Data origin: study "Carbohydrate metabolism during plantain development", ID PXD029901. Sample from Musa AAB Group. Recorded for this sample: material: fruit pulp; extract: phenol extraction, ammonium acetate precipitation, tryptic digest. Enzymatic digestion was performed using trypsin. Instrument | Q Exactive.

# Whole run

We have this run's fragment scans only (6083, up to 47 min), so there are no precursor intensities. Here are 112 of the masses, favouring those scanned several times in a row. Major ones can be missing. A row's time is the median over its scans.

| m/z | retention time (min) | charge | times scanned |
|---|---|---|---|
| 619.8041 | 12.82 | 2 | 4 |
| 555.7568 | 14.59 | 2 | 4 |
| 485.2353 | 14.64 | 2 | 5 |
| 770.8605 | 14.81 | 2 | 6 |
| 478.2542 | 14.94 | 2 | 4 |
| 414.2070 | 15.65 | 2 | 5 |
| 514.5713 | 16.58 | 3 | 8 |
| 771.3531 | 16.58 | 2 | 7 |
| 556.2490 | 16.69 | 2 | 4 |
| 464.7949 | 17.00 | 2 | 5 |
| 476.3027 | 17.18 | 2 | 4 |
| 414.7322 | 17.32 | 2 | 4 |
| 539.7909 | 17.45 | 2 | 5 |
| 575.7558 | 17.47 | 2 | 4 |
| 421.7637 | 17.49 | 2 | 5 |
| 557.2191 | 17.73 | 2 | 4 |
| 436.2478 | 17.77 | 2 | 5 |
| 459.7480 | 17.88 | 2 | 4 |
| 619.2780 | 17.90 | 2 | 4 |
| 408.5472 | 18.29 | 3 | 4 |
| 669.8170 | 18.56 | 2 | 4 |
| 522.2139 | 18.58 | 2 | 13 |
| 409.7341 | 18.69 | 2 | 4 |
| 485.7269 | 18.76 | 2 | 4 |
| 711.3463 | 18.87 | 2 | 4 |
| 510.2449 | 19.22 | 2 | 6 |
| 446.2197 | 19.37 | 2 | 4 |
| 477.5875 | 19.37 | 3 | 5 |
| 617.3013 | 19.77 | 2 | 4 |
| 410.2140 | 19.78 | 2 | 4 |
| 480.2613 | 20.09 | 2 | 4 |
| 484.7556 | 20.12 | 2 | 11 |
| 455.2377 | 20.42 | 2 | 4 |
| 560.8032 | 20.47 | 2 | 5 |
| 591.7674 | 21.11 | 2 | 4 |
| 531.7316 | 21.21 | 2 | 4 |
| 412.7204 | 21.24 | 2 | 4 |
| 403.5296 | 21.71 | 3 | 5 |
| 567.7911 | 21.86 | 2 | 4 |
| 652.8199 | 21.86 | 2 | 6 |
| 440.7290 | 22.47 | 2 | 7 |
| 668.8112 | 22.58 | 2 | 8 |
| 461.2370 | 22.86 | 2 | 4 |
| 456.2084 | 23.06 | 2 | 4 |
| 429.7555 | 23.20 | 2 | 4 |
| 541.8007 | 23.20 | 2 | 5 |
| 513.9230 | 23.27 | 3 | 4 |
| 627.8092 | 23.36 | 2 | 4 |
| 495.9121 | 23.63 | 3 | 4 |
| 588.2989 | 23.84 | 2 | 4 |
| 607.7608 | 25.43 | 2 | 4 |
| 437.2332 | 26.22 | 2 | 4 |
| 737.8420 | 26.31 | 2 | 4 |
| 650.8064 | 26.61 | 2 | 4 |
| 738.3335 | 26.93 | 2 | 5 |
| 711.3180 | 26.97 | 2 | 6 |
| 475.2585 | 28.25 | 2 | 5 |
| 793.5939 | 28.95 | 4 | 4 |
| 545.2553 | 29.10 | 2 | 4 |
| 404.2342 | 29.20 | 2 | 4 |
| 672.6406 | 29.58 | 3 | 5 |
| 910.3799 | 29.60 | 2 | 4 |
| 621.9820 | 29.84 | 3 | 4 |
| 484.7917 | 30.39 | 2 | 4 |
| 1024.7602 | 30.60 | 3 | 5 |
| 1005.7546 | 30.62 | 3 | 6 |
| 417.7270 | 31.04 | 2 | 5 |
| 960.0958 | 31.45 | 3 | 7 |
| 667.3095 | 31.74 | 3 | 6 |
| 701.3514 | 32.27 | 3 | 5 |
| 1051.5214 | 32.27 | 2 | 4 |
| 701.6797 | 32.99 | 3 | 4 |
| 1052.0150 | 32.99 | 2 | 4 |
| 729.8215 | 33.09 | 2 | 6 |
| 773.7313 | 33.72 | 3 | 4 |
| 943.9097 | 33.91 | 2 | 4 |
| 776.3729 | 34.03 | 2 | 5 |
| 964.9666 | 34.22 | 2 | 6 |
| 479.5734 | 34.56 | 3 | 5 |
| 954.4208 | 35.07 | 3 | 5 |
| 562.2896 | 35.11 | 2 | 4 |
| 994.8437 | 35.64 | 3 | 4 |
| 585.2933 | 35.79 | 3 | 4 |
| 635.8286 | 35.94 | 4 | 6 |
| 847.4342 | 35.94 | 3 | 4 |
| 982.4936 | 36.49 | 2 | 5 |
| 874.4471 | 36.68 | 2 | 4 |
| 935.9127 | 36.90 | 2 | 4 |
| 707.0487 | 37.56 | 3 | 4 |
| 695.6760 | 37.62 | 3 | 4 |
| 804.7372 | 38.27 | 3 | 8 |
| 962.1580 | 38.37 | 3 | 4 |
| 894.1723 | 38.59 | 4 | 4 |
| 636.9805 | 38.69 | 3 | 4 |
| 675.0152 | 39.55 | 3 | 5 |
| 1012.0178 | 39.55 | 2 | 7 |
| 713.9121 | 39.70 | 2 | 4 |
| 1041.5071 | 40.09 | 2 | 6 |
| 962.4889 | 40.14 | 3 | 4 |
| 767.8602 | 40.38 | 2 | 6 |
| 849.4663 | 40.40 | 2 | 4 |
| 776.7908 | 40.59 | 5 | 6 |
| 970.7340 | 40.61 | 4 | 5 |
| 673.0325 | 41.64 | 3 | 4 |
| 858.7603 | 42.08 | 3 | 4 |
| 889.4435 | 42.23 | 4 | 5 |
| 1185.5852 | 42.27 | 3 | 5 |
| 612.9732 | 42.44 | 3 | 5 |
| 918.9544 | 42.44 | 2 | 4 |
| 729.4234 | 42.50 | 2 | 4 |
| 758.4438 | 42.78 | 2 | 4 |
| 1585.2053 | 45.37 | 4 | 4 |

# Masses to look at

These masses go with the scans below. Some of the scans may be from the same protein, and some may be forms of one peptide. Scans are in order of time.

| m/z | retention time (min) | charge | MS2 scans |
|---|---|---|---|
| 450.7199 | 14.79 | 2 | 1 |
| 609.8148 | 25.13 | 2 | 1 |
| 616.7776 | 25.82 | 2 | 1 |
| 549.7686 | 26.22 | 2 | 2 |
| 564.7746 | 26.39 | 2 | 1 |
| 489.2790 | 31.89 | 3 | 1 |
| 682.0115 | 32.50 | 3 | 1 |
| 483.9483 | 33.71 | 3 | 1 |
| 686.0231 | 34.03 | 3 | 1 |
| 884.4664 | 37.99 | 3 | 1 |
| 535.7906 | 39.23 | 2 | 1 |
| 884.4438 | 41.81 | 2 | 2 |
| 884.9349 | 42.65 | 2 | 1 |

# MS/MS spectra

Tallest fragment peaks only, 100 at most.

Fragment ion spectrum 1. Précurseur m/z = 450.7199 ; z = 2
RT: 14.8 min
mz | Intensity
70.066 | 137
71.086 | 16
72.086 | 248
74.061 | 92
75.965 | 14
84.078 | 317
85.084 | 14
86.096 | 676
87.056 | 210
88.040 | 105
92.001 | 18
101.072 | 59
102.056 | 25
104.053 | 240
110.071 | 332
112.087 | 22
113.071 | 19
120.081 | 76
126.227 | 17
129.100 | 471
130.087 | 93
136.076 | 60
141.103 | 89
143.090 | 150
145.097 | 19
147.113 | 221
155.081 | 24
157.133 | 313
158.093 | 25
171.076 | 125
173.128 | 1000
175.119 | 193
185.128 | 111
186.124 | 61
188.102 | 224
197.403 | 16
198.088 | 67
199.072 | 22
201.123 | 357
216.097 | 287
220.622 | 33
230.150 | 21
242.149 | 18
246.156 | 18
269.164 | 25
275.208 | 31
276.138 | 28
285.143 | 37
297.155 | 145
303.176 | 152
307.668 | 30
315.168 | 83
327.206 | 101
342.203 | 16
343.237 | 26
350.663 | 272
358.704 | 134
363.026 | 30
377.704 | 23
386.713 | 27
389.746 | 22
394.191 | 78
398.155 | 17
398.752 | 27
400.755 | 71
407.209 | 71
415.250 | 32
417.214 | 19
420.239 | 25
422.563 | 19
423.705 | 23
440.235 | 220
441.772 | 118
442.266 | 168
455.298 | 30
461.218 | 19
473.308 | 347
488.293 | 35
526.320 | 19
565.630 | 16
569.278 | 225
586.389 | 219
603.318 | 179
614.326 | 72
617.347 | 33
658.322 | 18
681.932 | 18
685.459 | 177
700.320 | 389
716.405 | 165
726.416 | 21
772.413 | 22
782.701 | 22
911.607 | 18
Fragment ions: immonium L/I = 86.10, immonium E = 102.06, immonium M = 104.05, immonium H = 110.07, immonium R-NH3 = 112.09, y1-NH3+ = 158.09, a2+ = 173.13, y1+ = 175.12, b2+ = 201.12, y4++ = 220.62, y2+ = 246.16, y5-H2O++ = 276.14, y5++ = 285.14, y3+ = 303.18, y6++ = 350.66, y7++ = 407.21, y4+ = 440.24, y5+ = 569.28, y6+ = 700.32
Peptide call: SLMEHGAR (confidence 0.99)
Another precursor seems to contribute: AIIDKNAR (2+), giving b2+ = 185.13, y4+ = 488.29, y5+ = 603.32, y6+ = 716.41, b7+ = 726.42

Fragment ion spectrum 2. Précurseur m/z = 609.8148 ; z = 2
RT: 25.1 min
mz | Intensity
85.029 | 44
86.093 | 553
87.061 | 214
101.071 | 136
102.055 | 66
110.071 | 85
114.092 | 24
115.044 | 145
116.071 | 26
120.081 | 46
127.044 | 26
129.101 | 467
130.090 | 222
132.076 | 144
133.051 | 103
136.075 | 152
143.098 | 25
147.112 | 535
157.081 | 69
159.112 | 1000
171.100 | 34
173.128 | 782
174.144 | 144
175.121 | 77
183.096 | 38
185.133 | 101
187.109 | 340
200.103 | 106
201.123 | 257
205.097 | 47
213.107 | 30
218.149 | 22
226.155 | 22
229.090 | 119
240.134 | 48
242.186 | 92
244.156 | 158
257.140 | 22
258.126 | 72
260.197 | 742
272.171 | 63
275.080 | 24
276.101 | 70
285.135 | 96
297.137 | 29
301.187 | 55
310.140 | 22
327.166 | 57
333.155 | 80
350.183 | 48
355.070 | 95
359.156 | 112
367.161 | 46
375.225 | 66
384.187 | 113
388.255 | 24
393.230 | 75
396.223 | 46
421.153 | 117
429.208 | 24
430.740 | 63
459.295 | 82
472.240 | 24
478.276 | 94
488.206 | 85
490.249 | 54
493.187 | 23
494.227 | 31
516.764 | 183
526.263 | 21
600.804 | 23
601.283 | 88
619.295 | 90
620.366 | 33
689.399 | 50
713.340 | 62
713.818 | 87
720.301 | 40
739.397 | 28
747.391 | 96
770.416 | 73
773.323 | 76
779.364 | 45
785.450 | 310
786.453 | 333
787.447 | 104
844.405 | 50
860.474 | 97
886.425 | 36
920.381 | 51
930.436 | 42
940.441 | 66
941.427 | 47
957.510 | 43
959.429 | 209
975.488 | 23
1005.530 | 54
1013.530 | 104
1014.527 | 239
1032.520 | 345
Fragment ions: immonium E = 102.06, y1-H2O+ = 129.10, y1+ = 147.11, a2+ = 159.11, b2+ = 187.11, y2-H2O+ = 242.19, y2+ = 260.20, b4+ = 359.16, y3+ = 375.23, y7++ = 430.74, b5+ = 472.24, y4+ = 490.25, y9++ = 516.76, precursor-H2O++ = 600.80, y5-H2O+ = 601.28, y5+ = 619.30, y6+ = 747.39, b8+ = 844.41, y7+ = 860.47, b9-H2O+ = 941.43, b9+ = 959.43, y8+ = 975.49, y9+ = 1032.52
Peptide call: SVGDLKEDDLK (confidence 0.99)

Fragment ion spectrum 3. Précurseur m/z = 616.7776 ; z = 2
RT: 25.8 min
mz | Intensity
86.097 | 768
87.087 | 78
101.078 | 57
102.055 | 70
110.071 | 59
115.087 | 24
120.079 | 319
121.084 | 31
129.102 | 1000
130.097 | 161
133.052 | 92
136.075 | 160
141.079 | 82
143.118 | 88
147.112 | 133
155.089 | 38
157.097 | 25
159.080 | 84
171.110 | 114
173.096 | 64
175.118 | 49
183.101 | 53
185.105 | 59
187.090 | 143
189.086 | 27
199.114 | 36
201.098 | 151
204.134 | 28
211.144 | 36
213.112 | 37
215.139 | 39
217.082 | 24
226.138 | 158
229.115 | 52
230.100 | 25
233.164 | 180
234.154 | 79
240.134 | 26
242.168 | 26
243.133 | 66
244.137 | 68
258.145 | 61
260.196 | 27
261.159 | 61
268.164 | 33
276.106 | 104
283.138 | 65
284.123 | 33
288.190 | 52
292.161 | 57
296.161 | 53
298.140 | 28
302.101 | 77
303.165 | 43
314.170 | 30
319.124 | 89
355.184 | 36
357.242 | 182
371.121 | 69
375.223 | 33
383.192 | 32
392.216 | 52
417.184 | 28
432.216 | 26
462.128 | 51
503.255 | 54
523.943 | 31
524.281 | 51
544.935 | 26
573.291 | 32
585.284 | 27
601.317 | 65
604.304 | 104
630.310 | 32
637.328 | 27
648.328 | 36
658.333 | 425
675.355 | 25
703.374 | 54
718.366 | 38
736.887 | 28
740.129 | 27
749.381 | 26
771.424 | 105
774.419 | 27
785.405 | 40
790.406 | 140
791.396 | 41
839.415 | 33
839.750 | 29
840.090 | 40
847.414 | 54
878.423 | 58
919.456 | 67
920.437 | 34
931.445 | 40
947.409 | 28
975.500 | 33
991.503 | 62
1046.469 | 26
Fragment ions: immonium L/I = 86.10, immonium E = 102.06, y1-H2O+ = 129.10, y1+ = 147.11, y2-H2O+ = 258.15, internal IGP = 268.16, internal GPE = 284.12, y5-H2O++ = 292.16, b3+ = 302.10, y3+ = 375.22, internal GPEV = 383.19, b4+ = 462.13, y5+ = 601.32, y6+ = 658.33, y7+ = 771.42, y8+ = 931.45, y9+ = 1046.47
Peptide call: ADDC[Carbamidomethyl]IGPEVEK (confidence 0.99)
Another precursor seems to contribute: EALESVTAEQR (2+), giving y1+ = 175.12, b3+ = 314.17, y3+ = 432.22, y4+ = 503.26, y5+ = 604.30, y6+ = 703.37, y7+ = 790.41

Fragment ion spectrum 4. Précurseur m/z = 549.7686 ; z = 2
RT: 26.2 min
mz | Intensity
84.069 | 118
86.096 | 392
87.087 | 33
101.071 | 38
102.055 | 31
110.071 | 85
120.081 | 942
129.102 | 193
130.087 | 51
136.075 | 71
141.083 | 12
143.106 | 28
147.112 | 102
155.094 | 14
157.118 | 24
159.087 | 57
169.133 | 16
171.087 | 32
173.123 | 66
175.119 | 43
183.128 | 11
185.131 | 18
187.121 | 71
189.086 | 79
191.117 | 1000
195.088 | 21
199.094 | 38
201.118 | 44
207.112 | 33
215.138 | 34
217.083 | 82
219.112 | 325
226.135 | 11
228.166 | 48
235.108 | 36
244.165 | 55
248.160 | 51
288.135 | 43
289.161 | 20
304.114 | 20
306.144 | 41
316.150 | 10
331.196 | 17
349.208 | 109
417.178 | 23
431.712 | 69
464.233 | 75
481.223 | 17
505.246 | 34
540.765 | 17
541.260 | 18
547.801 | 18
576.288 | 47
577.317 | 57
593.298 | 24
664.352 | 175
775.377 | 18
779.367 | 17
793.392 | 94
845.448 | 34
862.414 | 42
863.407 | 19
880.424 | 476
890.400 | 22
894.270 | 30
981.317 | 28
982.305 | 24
Fragment ions: immonium L/I = 86.10, immonium E = 102.06, immonium F = 120.08, y1-H2O+ = 129.10, y1-NH3+ = 130.09, y1+ = 147.11, internal SE-CO = 189.09, a2+ = 191.12, internal FS-CO = 207.11, internal SE = 217.08, b2+ = 219.11, internal FS = 235.11, y2+ = 248.16, b3-H2O+ = 288.14, y5++ = 289.16, internal SES = 304.11, b3+ = 306.14, internal SLD = 316.15, y3-H2O+ = 331.20, y3+ = 349.21, b4-H2O+ = 417.18, y8-H2O++ = 431.71, y4+ = 464.23, y9-H2O++ = 505.25, precursor-H2O++ = 540.77, precursor-NH3++ = 541.26, y5+ = 577.32, y6+ = 664.35, y7-H2O+ = 775.38, y7+ = 793.39, y8-H2O+ = 862.41, y8+ = 880.42
Peptide call: AFSESLDTTK (confidence 0.99)

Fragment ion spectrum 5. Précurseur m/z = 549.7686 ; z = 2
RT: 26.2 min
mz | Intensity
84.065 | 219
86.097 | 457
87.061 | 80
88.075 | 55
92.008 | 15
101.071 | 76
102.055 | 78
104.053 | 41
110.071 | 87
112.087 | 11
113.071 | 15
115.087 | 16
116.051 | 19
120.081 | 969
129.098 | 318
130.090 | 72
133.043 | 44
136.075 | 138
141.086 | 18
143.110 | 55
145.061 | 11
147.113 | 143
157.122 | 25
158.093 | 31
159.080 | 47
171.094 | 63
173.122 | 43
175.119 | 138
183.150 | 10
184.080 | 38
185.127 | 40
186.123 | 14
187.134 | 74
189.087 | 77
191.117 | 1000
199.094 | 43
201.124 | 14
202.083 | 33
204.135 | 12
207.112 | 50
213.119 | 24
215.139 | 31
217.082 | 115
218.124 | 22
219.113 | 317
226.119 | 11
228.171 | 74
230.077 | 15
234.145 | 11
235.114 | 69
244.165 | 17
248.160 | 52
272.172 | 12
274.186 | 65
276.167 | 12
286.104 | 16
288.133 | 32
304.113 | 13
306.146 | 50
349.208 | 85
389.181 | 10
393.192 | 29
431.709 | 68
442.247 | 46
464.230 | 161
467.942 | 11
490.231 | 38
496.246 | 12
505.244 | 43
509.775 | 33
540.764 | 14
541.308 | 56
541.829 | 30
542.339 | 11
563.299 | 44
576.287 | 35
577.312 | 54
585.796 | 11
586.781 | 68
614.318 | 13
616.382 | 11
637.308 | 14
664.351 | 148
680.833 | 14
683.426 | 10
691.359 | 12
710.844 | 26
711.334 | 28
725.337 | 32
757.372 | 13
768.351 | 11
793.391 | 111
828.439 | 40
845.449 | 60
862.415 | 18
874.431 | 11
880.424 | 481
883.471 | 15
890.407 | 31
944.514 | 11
The same precursor as scan 4 and at about the same time. The peaks in common include scan 4's b3+, y1+, y2+, y3+, y4+, y6+, y7+ and y8+.
Fragment ions: immonium L/I = 86.10, immonium E = 102.06, immonium F = 120.08, y1+ = 147.11, internal SE-CO = 189.09, a2+ = 191.12, internal SL = 201.12, internal SE = 217.08, b2+ = 219.11, y2+ = 248.16, internal SES-H2O = 286.10, b3-H2O+ = 288.13, internal SES = 304.11, b3+ = 306.15, y3+ = 349.21, y8-H2O++ = 431.71, y4+ = 464.23, y9-H2O++ = 505.24, precursor-H2O++ = 540.76, y6+ = 664.35, y7+ = 793.39, y8-H2O+ = 862.42, y8+ = 880.42
Peptide call: AFSESLDTTK (confidence 0.99)

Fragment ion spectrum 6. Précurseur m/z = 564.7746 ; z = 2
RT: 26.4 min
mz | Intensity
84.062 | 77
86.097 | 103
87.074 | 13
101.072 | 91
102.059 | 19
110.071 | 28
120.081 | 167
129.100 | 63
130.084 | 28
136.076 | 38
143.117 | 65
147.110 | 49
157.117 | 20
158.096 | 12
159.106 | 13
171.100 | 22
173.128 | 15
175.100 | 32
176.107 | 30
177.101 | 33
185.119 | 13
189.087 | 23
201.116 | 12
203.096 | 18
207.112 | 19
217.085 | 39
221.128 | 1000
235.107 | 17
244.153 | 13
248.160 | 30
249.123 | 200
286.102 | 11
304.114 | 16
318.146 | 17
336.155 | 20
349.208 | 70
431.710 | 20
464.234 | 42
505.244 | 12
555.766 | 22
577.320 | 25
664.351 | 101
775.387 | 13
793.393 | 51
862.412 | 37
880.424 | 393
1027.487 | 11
Fragment ions: immonium L/I = 86.10, immonium F = 120.08, y1-NH3+ = 130.08, y1+ = 147.11, internal FS-CO = 207.11, a2+ = 221.13, internal FS = 235.11, y2+ = 248.16, b2+ = 249.12, internal SES-H2O = 286.10, internal SES = 304.11, b3-H2O+ = 318.15, b3+ = 336.16, y3+ = 349.21, y8-H2O++ = 431.71, y4+ = 464.23, y9-H2O++ = 505.24, precursor-H2O++ = 555.77, y5+ = 577.32, y6+ = 664.35, y7-H2O+ = 775.39, y7+ = 793.39, y8-H2O+ = 862.41, y8+ = 880.42, y9+ = 1027.49
Peptide call: TFSESLDTTK (confidence 0.99)

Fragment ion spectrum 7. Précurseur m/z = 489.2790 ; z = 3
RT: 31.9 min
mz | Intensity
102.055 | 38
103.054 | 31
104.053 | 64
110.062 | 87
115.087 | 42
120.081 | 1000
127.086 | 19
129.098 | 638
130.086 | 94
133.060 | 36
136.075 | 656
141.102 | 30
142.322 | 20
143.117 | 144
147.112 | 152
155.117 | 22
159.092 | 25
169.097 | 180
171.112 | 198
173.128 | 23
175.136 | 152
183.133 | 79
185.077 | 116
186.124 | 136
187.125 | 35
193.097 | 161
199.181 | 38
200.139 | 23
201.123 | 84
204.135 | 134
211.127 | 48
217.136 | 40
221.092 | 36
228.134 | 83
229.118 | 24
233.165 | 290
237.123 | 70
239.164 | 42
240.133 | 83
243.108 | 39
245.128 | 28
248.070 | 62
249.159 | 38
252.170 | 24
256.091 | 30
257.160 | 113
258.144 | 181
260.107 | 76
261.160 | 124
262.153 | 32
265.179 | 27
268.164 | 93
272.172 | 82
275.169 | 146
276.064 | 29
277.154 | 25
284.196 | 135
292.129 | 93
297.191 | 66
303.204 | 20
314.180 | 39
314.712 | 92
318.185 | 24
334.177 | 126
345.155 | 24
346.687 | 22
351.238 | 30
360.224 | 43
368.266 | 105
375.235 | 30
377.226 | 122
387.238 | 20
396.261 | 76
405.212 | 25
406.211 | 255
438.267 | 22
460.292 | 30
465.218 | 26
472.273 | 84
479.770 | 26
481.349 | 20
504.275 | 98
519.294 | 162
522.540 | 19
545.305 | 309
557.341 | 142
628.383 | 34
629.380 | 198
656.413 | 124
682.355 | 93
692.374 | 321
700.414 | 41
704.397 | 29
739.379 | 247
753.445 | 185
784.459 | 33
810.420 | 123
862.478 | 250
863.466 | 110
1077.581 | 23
Fragment ions: immonium M = 104.05, immonium F = 120.08, y1-NH3+ = 130.09, immonium Y = 136.08, y1+ = 147.11, b3-H2O++ = 186.12, internal VAG = 228.13, a2+ = 233.17, y2-H2O+ = 257.16, y2-NH3+ = 258.14, b2+ = 261.16, internal PAV = 268.16, y2+ = 275.17, internal AGY = 292.13, internal KPA = 297.19, internal GYL = 334.18, internal KPAV = 396.26, internal AGYL = 405.21, y3+ = 406.21, internal GYLM = 465.22, y4+ = 519.29, b5+ = 557.34, b6+ = 656.41, y5+ = 682.36, y6+ = 739.38, b8+ = 784.46, y7+ = 810.42, y10+ = 1077.58
Peptide call: FLKPAVAGYLMQK (confidence 0.99)

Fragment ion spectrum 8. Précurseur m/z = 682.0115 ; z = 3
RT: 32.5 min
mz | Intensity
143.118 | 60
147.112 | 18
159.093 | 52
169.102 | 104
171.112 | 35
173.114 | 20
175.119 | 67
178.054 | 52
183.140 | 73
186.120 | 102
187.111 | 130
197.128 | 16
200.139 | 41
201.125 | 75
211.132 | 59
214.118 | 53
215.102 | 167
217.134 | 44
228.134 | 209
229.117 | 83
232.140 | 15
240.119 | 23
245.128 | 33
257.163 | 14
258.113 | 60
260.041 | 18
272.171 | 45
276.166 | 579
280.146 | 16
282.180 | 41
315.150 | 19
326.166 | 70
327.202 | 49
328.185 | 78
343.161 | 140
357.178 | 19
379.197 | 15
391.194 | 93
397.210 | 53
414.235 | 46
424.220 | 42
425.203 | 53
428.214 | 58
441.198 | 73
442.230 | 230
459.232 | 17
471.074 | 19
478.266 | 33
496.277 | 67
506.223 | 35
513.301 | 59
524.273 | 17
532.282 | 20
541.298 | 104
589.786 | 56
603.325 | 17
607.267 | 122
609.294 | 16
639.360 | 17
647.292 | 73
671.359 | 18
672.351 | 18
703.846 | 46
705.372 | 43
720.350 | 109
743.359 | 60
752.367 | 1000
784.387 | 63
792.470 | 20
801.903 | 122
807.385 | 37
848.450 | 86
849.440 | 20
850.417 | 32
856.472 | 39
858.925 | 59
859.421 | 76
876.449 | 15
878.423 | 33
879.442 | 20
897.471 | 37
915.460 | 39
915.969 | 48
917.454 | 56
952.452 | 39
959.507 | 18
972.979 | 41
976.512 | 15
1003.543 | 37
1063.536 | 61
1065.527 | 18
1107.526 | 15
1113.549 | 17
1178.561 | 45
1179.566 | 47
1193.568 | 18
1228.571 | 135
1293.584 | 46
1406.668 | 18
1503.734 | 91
Fragment ions: y1+ = 175.12, a2+ = 187.11, internal VP = 197.13, internal LN-CO = 200.14, internal DL-CO = 201.13, internal NV = 214.12, b2+ = 215.10, internal LN = 228.13, internal DL = 229.12, internal QK = 257.16, y2+ = 276.17, internal LNV = 327.20, b3+ = 328.19, internal DLN = 343.16, y3+ = 391.19, a4+ = 414.24, b4-H2O+ = 424.22, b4-NH3+ = 425.20, internal PLDD = 441.20, b4+ = 442.23, y4+ = 506.22, a5+ = 513.30, b5-NH3+ = 524.27, y9++ = 532.28, b5+ = 541.30, y10++ = 589.79, y5+ = 607.27, y11++ = 647.29, y12++ = 703.85, y6+ = 720.35, y13-H2O++ = 743.36, y13++ = 752.37, y14++ = 801.90, y7+ = 848.45, b8-NH3+ = 849.44, y15-NH3++ = 850.42, y15++ = 858.93, y15++ isotope = 859.42, y16++ = 915.46, y16++ isotope = 915.97, y17++ = 972.98, y8+ = 976.51, y9+ = 1063.54, y10+ = 1178.56, b11-NH3+ = 1179.57, y11+ = 1293.58, y12+ = 1406.67, y13+ = 1503.73
Peptide call: VDLNVPLDDSQKITDDTR (confidence 0.99)

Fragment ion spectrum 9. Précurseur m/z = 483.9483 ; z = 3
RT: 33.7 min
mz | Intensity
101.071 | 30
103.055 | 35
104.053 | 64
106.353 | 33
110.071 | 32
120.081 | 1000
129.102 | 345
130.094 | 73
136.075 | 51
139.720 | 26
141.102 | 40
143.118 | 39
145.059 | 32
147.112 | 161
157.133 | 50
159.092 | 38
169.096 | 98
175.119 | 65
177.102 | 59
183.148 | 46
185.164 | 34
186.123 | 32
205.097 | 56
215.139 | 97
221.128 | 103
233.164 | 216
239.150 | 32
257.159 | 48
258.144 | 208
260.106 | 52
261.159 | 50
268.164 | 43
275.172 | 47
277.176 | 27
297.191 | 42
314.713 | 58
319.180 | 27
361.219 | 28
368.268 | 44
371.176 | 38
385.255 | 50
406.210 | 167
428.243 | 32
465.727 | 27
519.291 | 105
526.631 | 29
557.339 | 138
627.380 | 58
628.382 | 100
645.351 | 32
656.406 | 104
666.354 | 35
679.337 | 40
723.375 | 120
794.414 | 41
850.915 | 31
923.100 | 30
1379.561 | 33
Fragment ions: immonium Q = 101.07, immonium M = 104.05, immonium F = 120.08, y1-H2O+ = 129.10, internal PA-CO = 141.10, y1+ = 147.11, internal PA = 169.10, internal GF-CO = 177.10, b3-H2O++ = 186.12, internal GF = 205.10, a2+ = 233.16, y2-H2O+ = 257.16, y2-NH3+ = 258.14, internal MQ = 260.11, b2+ = 261.16, internal PAV = 268.16, y2+ = 275.17, internal KPA = 297.19, y3+ = 406.21, y4+ = 519.29, b5+ = 557.34, b6+ = 656.41, y5+ = 666.35, y6+ = 723.38, y7+ = 794.41
Peptide call: FLKPAVAGFLMQK (confidence 0.99)

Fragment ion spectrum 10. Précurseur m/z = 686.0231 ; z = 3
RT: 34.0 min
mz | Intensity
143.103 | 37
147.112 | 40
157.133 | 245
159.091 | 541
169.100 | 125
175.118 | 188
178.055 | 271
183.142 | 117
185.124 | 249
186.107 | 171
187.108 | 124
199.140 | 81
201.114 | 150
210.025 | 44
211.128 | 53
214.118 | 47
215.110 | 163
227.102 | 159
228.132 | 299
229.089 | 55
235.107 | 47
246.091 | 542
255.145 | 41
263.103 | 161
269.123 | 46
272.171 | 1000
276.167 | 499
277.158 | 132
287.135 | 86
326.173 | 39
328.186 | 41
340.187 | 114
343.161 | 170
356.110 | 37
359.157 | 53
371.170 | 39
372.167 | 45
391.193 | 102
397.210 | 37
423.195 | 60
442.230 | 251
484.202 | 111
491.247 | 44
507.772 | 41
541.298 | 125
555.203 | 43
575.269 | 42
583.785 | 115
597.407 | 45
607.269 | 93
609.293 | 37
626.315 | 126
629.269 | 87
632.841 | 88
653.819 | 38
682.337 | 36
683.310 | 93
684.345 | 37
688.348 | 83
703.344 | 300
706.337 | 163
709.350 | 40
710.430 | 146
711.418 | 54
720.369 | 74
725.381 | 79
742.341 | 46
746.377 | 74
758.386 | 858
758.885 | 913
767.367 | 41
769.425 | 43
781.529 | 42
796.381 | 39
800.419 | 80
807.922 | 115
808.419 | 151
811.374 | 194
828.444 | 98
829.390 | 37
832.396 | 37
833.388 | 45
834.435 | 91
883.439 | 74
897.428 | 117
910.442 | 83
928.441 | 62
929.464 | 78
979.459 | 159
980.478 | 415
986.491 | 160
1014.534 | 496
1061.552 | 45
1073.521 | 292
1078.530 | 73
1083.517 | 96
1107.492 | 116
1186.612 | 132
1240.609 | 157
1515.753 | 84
Fragment ions: y1+ = 175.12, a2+ = 187.11, y2+ = 276.17, b3+ = 328.19, y3+ = 391.19, b4+ = 442.23, b5+ = 541.30, y5+ = 607.27, y6+ = 706.34, y13++ = 758.39, y13++ isotope = 758.89, y14++ = 807.92, y14++ isotope = 808.42, y7+ = 834.44, y9+ = 1061.55, y13+ = 1515.75
Peptide call: VDLNVPLDENLKVTDDTR (confidence 0.99)

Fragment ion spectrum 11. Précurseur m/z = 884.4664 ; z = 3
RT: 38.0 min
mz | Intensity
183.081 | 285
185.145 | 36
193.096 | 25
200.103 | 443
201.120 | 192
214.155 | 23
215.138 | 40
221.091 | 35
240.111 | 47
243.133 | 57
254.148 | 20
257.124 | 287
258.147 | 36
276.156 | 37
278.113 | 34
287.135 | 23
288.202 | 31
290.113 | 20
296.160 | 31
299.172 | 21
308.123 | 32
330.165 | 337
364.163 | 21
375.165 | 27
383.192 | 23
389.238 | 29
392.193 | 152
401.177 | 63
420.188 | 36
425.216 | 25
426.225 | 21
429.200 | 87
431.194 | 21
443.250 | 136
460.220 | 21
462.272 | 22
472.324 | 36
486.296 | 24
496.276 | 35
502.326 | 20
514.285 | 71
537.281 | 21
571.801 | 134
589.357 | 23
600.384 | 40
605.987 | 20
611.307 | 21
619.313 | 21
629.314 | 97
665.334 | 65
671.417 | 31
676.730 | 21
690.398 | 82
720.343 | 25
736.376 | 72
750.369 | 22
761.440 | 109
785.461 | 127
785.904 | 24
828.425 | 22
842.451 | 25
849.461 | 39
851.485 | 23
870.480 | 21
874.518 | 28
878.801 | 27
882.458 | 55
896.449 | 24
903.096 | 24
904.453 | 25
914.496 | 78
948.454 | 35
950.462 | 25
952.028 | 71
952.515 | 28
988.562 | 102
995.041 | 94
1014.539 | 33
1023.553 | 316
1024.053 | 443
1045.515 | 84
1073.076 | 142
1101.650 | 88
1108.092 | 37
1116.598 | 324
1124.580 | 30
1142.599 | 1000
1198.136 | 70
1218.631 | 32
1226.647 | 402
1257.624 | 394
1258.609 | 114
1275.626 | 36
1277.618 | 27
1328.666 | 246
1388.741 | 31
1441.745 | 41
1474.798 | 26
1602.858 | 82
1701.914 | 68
Fragment ions: b2+ = 200.10, b3+ = 257.12, y2-H2O+ = 258.15, y2+ = 276.16, internal GYS-H2O = 290.11, internal NLA = 299.17, internal GYS = 308.12, y3+ = 389.24, a4+ = 392.19, b4+ = 420.19, internal SLLE = 443.25, y4+ = 502.33, y5+ = 589.36, y6+ = 690.40, y7+ = 761.44, y15-H2O++ = 842.45, y8+ = 874.52, precursor-NH3+++ = 878.80, b10+ = 950.46, y9+ = 988.56, y18++ = 995.04, y19-H2O++ = 1014.54, y19++ = 1023.55, y19++ isotope = 1024.05, y20++ = 1073.08, y10+ = 1101.65, y21-NH3++ = 1108.09, y21++ = 1116.60, y22++ = 1198.14, y23++ = 1226.65, y14+ = 1602.86, y15+ = 1701.91
Peptide call: AQGYSVGSSLVEEDKLNLATSLLEK (confidence 0.99)

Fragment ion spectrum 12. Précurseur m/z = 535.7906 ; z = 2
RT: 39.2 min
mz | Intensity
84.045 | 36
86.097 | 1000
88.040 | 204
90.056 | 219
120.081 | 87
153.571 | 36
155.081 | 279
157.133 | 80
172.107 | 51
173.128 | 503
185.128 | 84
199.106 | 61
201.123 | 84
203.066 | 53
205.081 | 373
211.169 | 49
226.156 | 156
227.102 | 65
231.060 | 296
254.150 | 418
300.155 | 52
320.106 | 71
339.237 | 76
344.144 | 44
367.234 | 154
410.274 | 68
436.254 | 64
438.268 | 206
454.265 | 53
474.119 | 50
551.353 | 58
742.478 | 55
Fragment ions: immonium L/I = 86.10, immonium D = 88.04, y1+ = 90.06, internal PG = 155.08, internal LA-CO = 157.13, a2+ = 173.13, internal LA = 185.13, b2+ = 201.12, internal DD-CO = 203.07, y2+ = 205.08, internal DD = 231.06, internal PGV = 254.15, internal ALD = 300.16, y3+ = 320.11, internal LDD = 344.14, internal LPGV = 367.23, b5-H2O+ = 436.25, internal PGVLA = 438.27, b5+ = 454.27, internal PGVLAL = 551.35
Peptide call: SLPGVLALDDA (confidence 0.99)

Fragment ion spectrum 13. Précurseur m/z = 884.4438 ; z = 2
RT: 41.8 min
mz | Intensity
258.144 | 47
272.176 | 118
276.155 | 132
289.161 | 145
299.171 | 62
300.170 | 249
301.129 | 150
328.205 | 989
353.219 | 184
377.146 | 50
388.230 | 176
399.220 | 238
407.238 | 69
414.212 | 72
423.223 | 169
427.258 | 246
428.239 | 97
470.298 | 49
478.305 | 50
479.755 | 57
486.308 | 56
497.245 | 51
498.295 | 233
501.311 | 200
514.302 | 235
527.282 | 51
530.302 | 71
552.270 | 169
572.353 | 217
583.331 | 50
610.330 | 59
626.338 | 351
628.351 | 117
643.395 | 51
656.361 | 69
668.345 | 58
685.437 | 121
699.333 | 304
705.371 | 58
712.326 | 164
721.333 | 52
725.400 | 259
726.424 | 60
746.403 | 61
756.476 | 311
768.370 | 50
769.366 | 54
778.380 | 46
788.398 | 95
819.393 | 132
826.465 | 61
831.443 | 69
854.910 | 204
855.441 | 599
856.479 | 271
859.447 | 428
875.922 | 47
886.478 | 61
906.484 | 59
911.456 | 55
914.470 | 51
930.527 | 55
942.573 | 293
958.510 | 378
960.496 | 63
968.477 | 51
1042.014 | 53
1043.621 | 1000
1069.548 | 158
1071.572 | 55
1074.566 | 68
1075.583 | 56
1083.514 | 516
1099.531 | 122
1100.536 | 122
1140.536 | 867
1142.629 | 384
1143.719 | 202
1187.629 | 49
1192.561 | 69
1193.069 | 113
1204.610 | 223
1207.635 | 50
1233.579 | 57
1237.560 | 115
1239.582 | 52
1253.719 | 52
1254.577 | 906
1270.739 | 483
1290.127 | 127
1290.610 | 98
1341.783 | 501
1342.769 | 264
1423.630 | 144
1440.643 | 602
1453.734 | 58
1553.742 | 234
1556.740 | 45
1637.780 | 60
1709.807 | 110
Fragment ions: y2-H2O+ = 258.14, y2+ = 276.16, internal IWN = 414.21, y3+ = 423.22, a4+ = 486.31, b4+ = 514.30, y4+ = 552.27, b5-H2O+ = 610.33, b5+ = 628.35, b6-NH3+ = 668.35, y5+ = 699.33, y12-NH3++ = 712.33, y13-H2O++ = 768.37, precursor-NH3++ = 875.92, b10+ = 1069.55, y9+ = 1083.51, y10+ = 1140.54, y11-NH3+ = 1237.56, y11+ = 1254.58, y12-NH3+ = 1423.63, y12+ = 1440.64, y13+ = 1553.74
Peptide call: TIIWNGPMGVFEFEK (confidence 0.99)

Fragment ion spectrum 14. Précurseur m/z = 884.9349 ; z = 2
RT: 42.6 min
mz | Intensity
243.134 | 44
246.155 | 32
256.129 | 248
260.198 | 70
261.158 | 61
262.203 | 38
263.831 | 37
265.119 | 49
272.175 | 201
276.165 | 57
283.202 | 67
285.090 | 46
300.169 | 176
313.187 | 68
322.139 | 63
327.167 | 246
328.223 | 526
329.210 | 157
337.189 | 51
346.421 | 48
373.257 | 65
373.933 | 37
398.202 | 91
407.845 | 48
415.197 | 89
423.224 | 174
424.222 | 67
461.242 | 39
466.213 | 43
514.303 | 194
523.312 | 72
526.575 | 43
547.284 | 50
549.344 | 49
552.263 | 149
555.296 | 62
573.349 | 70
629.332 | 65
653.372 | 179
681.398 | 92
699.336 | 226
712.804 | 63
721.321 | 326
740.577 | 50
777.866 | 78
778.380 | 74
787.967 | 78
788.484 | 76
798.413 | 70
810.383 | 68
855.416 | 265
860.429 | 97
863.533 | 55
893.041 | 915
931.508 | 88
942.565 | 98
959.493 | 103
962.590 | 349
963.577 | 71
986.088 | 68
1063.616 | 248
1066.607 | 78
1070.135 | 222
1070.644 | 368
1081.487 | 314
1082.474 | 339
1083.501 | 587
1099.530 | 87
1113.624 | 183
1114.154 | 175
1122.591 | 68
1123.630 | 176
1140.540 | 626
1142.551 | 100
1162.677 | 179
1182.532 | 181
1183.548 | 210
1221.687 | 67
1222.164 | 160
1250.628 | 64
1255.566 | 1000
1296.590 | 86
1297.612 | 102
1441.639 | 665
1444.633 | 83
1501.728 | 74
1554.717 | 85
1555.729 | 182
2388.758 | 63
Relative to scan 13, this peptide measures about 0.98 Da heavier. The peaks in common include scan 13's b4+, y3+, y4+, y5+, y9+ and y10+. Moved by the same mass: scan 13's b5+ to 629.33, y11+ to 1255.57, y12+ to 1441.64, y13+ to 1554.72.
Fragment ions: b3+ = 328.22, internal IWN[Deamidated] = 415.20, y3+ = 423.22, b4+ = 514.30, y4+ = 552.26, b5+ = 629.33, y5+ = 699.34, y12-NH3++ = 712.80, y12++ = 721.32, y13++ = 777.87, y6+ = 798.41, y7+ = 855.42, y9+ = 1083.50, y10+ = 1140.54, y11+ = 1255.57, y12+ = 1441.64, y13+ = 1554.72
Peptide call: TIIWN[Deamidated]GPMGVFEFEK (confidence 0.99)

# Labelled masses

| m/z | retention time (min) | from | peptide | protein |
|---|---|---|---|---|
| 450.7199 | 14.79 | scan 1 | SLMEHGAR | Phosphoglycerate kinase (A0A804HVY9) |
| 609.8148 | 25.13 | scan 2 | SVGDLKEDDLK | Phosphoglycerate kinase (A0A804HVY9) |
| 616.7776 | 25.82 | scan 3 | ADDC[Carbamidomethyl]IGPEVEK | a variant or close relative of Phosphoglycerate kinase (A0A804HVY9) |
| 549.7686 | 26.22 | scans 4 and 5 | AFSESLDTTK | Phosphoglycerate kinase (A0A804HVY9) |
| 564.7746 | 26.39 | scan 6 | TFSESLDTTK | a variant or close relative of Phosphoglycerate kinase (A0A804HVY9) |
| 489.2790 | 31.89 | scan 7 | FLKPAVAGYLMQK | Phosphoglycerate kinase (A0A804HVY9) |
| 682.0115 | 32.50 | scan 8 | VDLNVPLDDSQKITDDTR | Phosphoglycerate kinase (A0A804HVY9) |
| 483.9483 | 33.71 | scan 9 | FLKPAVAGFLMQK | a variant or close relative of Phosphoglycerate kinase (A0A804HVY9) |
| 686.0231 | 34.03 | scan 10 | VDLNVPLDENLKVTDDTR | a variant or close relative of Phosphoglycerate kinase (A0A804HVY9) |
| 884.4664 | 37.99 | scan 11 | AQGYSVGSSLVEEDKLNLATSLLEK | Phosphoglycerate kinase (A0A804HVY9) |
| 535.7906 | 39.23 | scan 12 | SLPGVLALDDA | Phosphoglycerate kinase (A0A804HVY9) |
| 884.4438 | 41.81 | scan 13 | TIIWNGPMGVFEFEK | Phosphoglycerate kinase (A0A804HVY9) |
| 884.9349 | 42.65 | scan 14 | TIIWN[Deamidated]GPMGVFEFEK | Phosphoglycerate kinase (A0A804HVY9) |

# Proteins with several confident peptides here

- Scans 1, 2, 3, 4, 5, 6, 7, 8, 9, 10, 11, 12, 13 and 14: 12 peptides of Phosphoglycerate kinase (GSMUA_302840.1, A0A804HVY9, Musa acuminata) or of its close relatives.